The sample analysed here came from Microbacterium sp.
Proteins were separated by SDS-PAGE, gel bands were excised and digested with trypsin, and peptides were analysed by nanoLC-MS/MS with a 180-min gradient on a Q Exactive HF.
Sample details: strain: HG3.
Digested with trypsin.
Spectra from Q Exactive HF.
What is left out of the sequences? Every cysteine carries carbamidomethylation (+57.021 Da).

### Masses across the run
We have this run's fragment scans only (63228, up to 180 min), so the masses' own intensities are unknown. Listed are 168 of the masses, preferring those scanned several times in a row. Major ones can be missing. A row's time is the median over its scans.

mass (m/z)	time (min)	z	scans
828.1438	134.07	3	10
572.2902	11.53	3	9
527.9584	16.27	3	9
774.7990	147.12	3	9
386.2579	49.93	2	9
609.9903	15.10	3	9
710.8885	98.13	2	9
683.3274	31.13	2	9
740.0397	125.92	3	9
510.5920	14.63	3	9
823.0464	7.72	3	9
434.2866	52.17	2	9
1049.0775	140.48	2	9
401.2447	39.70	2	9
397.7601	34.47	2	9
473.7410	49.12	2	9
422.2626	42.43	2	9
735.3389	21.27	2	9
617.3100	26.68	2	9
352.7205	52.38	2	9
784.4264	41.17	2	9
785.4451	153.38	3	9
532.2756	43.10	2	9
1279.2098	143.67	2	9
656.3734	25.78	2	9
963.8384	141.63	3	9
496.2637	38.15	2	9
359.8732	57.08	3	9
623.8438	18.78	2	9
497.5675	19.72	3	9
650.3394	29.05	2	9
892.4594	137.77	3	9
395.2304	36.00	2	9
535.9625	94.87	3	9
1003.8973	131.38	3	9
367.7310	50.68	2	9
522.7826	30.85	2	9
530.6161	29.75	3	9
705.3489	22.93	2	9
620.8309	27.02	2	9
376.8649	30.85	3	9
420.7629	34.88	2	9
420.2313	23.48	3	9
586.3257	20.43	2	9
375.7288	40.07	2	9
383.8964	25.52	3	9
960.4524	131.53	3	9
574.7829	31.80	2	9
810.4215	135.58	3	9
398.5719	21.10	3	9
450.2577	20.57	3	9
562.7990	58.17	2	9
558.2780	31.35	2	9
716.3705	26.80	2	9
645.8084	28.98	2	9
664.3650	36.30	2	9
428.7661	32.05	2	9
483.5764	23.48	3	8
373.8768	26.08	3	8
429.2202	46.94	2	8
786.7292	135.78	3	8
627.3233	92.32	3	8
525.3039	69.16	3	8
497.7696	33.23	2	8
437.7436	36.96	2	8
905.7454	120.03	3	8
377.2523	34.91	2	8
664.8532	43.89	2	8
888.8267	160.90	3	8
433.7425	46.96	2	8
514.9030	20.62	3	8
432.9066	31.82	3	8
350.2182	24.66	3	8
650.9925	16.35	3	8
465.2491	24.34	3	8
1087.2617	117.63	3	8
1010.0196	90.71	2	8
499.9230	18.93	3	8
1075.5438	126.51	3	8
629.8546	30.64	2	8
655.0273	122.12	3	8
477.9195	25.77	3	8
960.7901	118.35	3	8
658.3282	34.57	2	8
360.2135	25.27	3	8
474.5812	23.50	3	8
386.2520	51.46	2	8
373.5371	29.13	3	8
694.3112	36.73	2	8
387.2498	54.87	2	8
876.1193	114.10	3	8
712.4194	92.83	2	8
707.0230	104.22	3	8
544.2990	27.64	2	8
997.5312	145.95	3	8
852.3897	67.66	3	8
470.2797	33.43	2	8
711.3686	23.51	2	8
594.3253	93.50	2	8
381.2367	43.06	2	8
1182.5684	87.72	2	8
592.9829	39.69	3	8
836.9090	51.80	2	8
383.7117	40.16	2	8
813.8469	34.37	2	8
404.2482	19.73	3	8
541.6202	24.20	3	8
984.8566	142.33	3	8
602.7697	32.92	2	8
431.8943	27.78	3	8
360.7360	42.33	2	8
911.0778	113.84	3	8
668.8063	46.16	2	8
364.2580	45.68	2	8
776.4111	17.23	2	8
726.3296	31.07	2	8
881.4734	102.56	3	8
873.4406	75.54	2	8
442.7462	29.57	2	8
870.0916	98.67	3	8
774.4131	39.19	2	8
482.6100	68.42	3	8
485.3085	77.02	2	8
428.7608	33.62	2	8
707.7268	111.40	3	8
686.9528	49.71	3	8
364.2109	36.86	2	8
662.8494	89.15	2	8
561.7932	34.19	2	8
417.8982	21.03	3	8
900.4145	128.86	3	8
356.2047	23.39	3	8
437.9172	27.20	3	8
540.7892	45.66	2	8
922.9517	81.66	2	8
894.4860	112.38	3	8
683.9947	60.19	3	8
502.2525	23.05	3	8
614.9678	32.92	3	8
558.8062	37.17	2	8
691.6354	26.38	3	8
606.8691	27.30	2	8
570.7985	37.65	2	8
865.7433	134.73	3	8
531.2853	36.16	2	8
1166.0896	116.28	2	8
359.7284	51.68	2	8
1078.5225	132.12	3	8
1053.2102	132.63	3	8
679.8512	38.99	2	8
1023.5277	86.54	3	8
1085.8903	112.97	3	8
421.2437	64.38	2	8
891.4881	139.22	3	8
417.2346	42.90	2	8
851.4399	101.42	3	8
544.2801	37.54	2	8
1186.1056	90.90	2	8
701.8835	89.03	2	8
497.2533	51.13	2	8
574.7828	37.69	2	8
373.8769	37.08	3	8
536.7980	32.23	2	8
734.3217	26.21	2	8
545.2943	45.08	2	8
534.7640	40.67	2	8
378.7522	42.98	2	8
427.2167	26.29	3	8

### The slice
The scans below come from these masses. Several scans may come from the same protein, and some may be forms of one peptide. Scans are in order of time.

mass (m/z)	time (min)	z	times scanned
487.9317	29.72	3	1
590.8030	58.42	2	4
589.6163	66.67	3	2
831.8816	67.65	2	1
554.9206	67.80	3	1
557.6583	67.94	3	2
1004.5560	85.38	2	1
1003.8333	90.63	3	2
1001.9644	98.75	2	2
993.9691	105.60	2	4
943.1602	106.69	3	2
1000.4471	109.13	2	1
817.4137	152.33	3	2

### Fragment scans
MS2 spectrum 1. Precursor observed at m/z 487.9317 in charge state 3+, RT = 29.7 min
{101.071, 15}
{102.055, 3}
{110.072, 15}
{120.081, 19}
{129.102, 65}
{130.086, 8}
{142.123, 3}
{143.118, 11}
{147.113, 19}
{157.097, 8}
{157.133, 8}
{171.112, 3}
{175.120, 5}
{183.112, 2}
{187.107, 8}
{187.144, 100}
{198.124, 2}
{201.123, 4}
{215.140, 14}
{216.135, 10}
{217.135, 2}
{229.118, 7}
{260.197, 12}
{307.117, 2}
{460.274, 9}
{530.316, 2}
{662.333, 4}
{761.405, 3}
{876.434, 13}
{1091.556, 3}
Peak identities:
147.113,y1
260.197,y2
460.274,y4
662.333,y6
761.405,y7
876.434,y8
1091.556,y10
215.140,b2
129.102,y1-H2O
130.086,y1-NH3
187.144,a2
143.118,int. LG-CO
157.097,int. GV
171.112,int. LG
187.107,int. VS
198.124,int. SK-H2O
216.135,int. SK
102.055,immonium E
Proposed peptide: TLGVSKDVSDAELK 99%

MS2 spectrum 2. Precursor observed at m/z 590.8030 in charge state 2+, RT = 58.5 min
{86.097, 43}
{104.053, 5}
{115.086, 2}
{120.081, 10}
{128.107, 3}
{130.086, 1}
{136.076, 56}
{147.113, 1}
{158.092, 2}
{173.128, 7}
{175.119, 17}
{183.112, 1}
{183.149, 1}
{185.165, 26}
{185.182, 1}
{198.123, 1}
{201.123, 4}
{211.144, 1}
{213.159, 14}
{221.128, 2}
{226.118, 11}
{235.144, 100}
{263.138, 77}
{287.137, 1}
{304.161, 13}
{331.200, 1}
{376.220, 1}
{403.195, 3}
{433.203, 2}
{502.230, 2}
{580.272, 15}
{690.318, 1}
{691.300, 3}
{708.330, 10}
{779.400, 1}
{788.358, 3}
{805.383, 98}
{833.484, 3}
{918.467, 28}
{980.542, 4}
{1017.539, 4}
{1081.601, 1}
Peak identities:
175.119,y1
304.161,y2
433.203,y3
580.272,y4
708.330,y5
805.383,y6
403.195,y6++
918.467,y7
1017.539,y8
263.138,b2
376.220,b3
158.092,y1-NH3
287.137,y2-NH3
690.318,y5-H2O
691.300,y5-NH3
788.358,y6-NH3
235.144,a2
183.149,int. LP-CO
185.165,int. VL-CO
198.123,int. PQ-CO
211.144,int. LP
213.159,int. VL
226.118,int. PQ
502.230,int. PQFE
86.097,immonium L/I
120.081,immonium F
136.076,immonium Y
Proposed peptide: YVLPQFEER 99%
Source protein: ATP-dependent Clp protease proteolytic subunit (NMQ05_07520, A0ACD4BAA0, Microbacterium maritypicum)

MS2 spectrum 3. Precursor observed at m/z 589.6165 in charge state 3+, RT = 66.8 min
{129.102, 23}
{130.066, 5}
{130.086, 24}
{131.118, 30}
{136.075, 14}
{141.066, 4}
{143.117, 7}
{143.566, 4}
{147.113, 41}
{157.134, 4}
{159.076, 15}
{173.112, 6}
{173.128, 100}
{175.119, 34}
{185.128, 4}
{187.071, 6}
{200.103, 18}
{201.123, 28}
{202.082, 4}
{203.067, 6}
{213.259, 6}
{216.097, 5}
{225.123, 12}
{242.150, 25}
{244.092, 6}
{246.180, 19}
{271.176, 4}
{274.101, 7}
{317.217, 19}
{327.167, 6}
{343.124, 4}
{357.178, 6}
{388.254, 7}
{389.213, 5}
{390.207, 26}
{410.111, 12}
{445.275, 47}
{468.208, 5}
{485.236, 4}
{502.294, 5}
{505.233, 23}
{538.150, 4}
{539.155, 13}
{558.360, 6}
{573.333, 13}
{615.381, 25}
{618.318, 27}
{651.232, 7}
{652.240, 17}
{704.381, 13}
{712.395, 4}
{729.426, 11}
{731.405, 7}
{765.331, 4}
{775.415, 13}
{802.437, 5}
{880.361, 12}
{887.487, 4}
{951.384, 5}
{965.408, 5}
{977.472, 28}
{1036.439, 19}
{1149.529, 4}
Peak identities:
175.119,y1
390.207,y3
505.233,y4
618.318,y5
731.405,y6
802.437,y7
187.071,b2
965.408,b8
1036.439,b9
1149.529,b10
159.076,a2
136.075,immonium Y
Proposed peptide: ADYDRWSAALLDSQR 90%
Source protein: Pyridoxal-dependent decarboxylase (NMQ05_15225, A0ACD4B4G8, Microbacterium maritypicum)

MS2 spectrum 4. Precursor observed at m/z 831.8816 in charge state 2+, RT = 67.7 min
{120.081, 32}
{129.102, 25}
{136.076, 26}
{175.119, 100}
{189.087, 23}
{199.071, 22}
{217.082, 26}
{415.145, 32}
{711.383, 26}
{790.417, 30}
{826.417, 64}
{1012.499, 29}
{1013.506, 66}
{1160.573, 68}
Peak identities:
175.119,y1
711.383,y6
826.417,y7
1012.499,y8
217.082,b2
199.071,b2-H2O
415.145,b4-H2O
189.087,a2
120.081,immonium F
Proposed peptide: DTESAFWDTVAHQR 90%

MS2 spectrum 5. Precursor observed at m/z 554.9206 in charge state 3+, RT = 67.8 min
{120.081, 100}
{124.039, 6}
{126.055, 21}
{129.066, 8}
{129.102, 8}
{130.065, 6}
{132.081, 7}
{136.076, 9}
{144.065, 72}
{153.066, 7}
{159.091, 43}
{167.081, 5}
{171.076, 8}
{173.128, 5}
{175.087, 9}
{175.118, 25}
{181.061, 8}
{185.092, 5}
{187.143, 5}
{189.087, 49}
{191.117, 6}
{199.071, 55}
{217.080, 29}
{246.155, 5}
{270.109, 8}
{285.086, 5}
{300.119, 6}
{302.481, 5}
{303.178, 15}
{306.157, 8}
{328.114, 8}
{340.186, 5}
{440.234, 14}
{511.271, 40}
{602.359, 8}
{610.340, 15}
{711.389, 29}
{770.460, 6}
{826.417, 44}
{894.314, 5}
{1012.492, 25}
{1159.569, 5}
The same neutral mass as scan 4, at another charge and at about the same time. Shared peaks include that scan's b2, y1, y6, y7 and y8.
Peak identities:
175.118,y1
303.178,y2
440.234,y3
511.271,y4
610.340,y5
711.389,y6
826.417,y7
1012.492,y8
1159.569,y9
217.080,b2
199.071,b2-H2O
328.114,b3-H2O
189.087,a2
120.081,immonium F
159.091,immonium W
Proposed peptide: DTESAFWDTVAHQR 99%

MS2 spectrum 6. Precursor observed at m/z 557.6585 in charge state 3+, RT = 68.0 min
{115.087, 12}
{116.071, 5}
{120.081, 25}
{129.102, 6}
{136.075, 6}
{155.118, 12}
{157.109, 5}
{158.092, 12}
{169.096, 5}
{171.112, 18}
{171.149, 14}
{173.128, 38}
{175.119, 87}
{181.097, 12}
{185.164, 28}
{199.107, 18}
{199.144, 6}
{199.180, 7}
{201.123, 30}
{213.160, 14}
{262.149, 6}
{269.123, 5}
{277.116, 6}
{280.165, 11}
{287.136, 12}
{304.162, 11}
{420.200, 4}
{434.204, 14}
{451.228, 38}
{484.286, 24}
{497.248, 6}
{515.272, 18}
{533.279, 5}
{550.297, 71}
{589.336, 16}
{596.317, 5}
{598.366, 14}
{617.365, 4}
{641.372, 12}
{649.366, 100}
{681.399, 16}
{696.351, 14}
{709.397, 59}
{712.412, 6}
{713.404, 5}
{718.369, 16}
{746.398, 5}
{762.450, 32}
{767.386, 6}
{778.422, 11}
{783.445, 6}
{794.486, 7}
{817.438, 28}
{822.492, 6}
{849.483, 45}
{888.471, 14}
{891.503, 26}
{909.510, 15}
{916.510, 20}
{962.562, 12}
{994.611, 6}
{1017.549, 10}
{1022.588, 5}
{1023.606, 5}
Peak identities:
175.119,y1
304.162,y2
451.228,y3
550.297,y4
649.366,y5
762.450,y6
849.483,y7
962.562,y8
213.160,b2
484.286,b4
709.397,b6
822.492,b7
909.510,b8
1022.588,b9
157.109,y1-H2O
158.092,y1-NH3
287.136,y2-NH3
434.204,y3-NH3
891.503,b8-H2O
185.164,a2
681.399,a6
794.486,a7
171.149,int. VV-CO
173.128,int. LS-CO
199.144,int. VV
201.123,int. LS
277.116,int. FE
497.248,int. RDPQ
120.081,immonium F
Proposed peptide: LVRDPQLSIVVFER 99%
Source protein: Pyridoxal-dependent decarboxylase (NMQ05_15225, A0ACD4B4G8, Microbacterium maritypicum)

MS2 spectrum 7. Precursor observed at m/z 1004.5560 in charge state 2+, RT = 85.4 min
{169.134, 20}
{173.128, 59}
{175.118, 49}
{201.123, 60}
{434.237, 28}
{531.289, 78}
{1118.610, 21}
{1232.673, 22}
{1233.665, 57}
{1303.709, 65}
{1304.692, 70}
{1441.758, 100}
Peak identities:
175.118,y1
531.289,y4
1118.610,y9
1232.673,y10
1303.709,y11
201.123,b2
173.128,a2
Proposed peptide: TVLGPVHANFVLLDEINR picked at isotope +1 50%; alternatively TVLGPVHAN[+0.9840]FVLLDEINR 35%
A deamidated peptide is hard to tell from a heavier isotope of the unmodified one.
Source protein: Hypothetical MoxR-like ATPase (MLI01_00740, A0A4Y4B2X2, Microbacterium maritypicum)

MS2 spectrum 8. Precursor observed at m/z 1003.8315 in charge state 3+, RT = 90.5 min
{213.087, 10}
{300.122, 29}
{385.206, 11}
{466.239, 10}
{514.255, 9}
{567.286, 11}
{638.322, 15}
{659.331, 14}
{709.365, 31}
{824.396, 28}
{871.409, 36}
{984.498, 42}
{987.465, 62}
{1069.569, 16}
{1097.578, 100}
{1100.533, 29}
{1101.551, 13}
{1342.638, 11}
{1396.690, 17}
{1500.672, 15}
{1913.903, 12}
Peak identities:
466.239,y4
567.286,y5
638.322,y6
709.365,y7
824.396,y8
987.465,y9
1100.533,y10
1342.638,y12
659.331,b5
871.409,b7
984.498,b8
1097.578,b9
1396.690,b12
213.087,int. PD
300.122,int. PSD
514.255,int. PSDIT
Proposed peptide: RIQCTPDLLPSDITGNQIYDAATGSFR 99%
Source protein: Hypothetical MoxR-like ATPase (MLI01_00740, A0A4Y4B2X2, Microbacterium maritypicum)

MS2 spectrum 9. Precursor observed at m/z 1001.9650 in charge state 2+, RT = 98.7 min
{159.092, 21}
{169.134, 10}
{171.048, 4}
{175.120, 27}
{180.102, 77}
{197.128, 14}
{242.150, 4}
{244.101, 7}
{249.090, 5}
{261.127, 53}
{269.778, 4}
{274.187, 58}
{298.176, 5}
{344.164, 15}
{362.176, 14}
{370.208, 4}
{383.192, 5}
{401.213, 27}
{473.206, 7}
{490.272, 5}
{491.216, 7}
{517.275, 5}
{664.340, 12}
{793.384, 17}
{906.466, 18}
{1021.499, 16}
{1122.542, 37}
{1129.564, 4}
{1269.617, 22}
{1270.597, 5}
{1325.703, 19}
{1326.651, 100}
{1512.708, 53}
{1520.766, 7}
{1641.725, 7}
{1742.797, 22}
Peak identities:
175.120,y1
274.187,y2
517.275,y4
664.340,y5
793.384,y6
906.466,y7
1021.499,y8
1122.542,y9
1269.617,y10
1326.651,y11
1512.708,y12
1641.725,y13
1742.797,y14
261.127,b2
362.176,b3
491.216,b4
197.128,b2-CH4SO
298.176,b3-CH4SO
344.164,b3-H2O
473.206,b4-H2O
249.090,int. M[+15.9949]T
159.092,immonium W
Proposed peptide: LM[+15.9949]TEWGFTDLEFQDVR 99%

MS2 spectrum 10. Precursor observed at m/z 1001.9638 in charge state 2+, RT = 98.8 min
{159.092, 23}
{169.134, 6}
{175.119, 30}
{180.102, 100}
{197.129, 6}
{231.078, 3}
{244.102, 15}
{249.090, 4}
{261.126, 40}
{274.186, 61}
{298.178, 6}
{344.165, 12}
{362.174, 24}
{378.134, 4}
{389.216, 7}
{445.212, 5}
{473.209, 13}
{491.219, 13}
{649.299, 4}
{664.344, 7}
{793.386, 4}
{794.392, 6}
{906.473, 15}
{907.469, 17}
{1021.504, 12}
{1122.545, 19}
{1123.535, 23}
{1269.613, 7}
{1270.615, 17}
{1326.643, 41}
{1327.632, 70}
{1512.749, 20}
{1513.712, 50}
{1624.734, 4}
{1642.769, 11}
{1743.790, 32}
The same precursor as scan 9 and at about the same time. Recurring here: scan 9's y2, y5, y6, y7, y8, y9, y10 and y11.
Peak identities:
175.119,y1
274.186,y2
389.216,y3
664.344,y5
793.386,y6
906.473,y7
1021.504,y8
1122.545,y9
1269.613,y10
1326.643,y11
261.126,b2
362.174,b3
491.219,b4
1624.734,y13-NH3
197.129,b2-CH4SO
298.178,b3-CH4SO
344.165,b3-H2O
473.209,b4-H2O
249.090,int. M[+15.9949]T
378.134,int. M[+15.9949]TE
159.092,immonium W
907.469,y7 isotope
Proposed peptide: LM[+15.9949]TEWGFTDLEFQDVR 99%

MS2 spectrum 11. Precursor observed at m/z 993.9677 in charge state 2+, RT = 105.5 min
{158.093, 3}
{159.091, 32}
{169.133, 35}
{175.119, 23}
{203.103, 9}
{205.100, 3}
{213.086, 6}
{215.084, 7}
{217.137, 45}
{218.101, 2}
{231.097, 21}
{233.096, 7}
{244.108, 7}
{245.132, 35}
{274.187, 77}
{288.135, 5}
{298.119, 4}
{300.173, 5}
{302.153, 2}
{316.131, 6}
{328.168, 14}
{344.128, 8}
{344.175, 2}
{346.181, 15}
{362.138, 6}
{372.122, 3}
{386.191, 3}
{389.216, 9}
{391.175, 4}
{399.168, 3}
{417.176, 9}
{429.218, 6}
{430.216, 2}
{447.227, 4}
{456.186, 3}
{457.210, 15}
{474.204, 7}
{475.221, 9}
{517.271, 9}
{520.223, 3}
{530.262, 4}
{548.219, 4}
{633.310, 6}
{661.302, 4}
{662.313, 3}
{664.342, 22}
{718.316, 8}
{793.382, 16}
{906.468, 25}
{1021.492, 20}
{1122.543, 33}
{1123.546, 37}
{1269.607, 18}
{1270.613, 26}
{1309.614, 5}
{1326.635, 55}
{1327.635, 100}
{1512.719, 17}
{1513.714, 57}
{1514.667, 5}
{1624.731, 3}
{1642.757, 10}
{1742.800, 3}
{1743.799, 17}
Relative to scan 10, this peptide measures about 15.99 Da lighter. The peaks in common include scan 10's y3, y5, y6, y7, y8, y9, y10 and y11. Moved by the same mass: that scan's b2 to 245.132, b3 to 346.181, b4 to 475.221.
Peak identities:
175.119,y1
274.187,y2
389.216,y3
517.271,y4
664.342,y5
793.382,y6
906.468,y7
1021.492,y8
1122.543,y9
1269.607,y10
1326.635,y11
1512.719,y12
1742.800,y14
245.132,b2
346.181,b3
475.221,b4
661.302,b5
718.316,b6
158.093,y1-NH3
1309.614,y11-NH3
1624.731,y13-NH3
328.168,b3-H2O
457.210,b4-H2O
217.137,a2
447.227,a4
633.310,a5
203.103,int. TE-CO
205.100,int. MT-CO
213.086,int. TE-H2O
215.084,int. MT-H2O
231.097,int. TE
233.096,int. MT
244.108,int. WG
288.135,int. EW-CO
298.119,int. EW-H2O
316.131,int. EW
344.128,int. MTE-H2O
362.138,int. MTE
391.175,int. WGF
399.168,int. TEW-H2O
417.176,int. TEW
520.223,int. EWGF
548.219,int. MTEW
159.091,immonium W
1123.546,y9 isotope
1270.613,y10 isotope
Proposed peptide: LMTEWGFTDLEFQDVR 99%

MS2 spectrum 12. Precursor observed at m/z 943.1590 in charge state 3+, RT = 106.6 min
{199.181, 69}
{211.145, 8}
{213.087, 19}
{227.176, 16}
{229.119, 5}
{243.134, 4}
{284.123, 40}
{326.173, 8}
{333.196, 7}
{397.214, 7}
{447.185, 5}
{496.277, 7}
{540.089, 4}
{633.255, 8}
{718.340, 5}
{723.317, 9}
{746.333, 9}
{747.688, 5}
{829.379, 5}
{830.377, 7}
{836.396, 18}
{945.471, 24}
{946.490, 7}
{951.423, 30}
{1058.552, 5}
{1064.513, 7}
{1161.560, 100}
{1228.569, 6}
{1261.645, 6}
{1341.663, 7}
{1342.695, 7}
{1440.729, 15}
Peak identities:
333.196,y2
723.317,y5
836.396,y6
951.423,y7
1064.513,y8
1161.560,y9
227.176,b2
199.181,a2
211.145,int. IP
213.087,int. PD
229.119,int. DL
243.134,int. EL
284.123,int. PDA
326.173,int. IPD
496.277,int. PADLV
633.255,int. PDAYGE
Proposed peptide: LIPDAYGELKAPADLVPLDLTCEWK 90%

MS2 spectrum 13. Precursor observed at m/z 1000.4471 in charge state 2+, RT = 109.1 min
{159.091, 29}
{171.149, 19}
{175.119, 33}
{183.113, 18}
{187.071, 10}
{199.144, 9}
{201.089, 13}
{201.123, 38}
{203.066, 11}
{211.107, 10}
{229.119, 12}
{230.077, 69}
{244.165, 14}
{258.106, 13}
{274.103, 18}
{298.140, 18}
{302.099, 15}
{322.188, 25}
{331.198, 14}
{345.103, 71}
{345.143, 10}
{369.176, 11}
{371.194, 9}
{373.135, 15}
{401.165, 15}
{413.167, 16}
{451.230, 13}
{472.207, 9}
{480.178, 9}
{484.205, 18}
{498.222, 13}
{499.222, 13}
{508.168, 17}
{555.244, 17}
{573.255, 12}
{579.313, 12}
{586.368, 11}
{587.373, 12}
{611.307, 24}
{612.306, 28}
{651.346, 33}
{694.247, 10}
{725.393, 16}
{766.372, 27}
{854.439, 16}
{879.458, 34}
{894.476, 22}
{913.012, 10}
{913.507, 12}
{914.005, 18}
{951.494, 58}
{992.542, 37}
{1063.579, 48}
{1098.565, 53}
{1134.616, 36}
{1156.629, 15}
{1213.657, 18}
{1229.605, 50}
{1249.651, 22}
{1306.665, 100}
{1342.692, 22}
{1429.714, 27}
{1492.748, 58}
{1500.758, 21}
Peak identities:
175.119,y1
322.188,y2
451.230,y3
651.346,y5
766.372,y6
879.458,y7
992.542,y8
1063.579,y9
1134.616,y10
1249.651,y11
1306.665,y12
1492.748,y13
230.077,b2
345.103,b3
508.168,b4
694.247,b5
183.113,int. TV-H2O
187.071,int. DA
201.123,int. TV
229.119,int. LD
159.091,immonium W
Proposed peptide: NDDYWGDAALLDTVEFR 90%
Likely co-fragmented peptide: VVDGEASLMFGPFATFSPK (2+, m/z 1000.50): b2 199.144, y2 244.165, y3 331.198, b4 371.194, y5 579.313, y8 894.476, y9 951.494, y10 1098.565, y11 1229.605, y12 1342.692, y13 1429.714, y14 1500.758

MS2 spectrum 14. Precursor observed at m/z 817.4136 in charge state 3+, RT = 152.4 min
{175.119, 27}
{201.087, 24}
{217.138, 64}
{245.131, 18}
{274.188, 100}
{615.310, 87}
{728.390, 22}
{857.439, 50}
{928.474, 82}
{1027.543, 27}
Peak identities:
175.119,y1
274.188,y2
615.310,y5
728.390,y6
857.439,y7
928.474,y8
1027.543,y9
245.131,b2
217.138,a2
201.087,int. AE
Proposed peptide: MLAEGAVFSAFLDAVAELPEDVR 90%

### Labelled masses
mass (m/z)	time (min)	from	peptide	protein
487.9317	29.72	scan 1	TLGVSKDVSDAELK	-
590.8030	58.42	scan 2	YVLPQFEER	ATP-dependent Clp protease proteolytic subunit (A0ACD4BAA0)
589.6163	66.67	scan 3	ADYDRWSAALLDSQR	Pyridoxal-dependent decarboxylase (A0ACD4B4G8)
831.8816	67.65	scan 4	DTESAFWDTVAHQR	-
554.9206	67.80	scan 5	DTESAFWDTVAHQR	-
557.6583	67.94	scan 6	LVRDPQLSIVVFER	Pyridoxal-dependent decarboxylase (A0ACD4B4G8)
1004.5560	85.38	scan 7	TVLGPVHANFVLLDEINR picked at isotope +1 (uncertain)	Hypothetical MoxR-like ATPase (A0A4Y4B2X2)
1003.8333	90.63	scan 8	RIQCTPDLLPSDITGNQIYDAATGSFR	Hypothetical MoxR-like ATPase (A0A4Y4B2X2)
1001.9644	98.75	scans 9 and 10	LM[+15.9949]TEWGFTDLEFQDVR	-
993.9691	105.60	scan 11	LMTEWGFTDLEFQDVR	-
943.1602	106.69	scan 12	LIPDAYGELKAPADLVPLDLTCEWK	-
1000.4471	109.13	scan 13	NDDYWGDAALLDTVEFR	-
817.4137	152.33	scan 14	MLAEGAVFSAFLDAVAELPEDVR	-

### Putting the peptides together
- Scans 3 and 6: 2 peptides of Pyridoxal-dependent decarboxylase (NMQ05_15225, A0ACD4B4G8, Microbacterium maritypicum). These scans cover residues 388-401 and 407-421 of its 457 residues.
- Scans 7 and 8: 2 peptides of Hypothetical MoxR-like ATPase (MLI01_00740, A0A4Y4B2X2, Microbacterium maritypicum). These scans cover residues 107-151 of its 362 residues.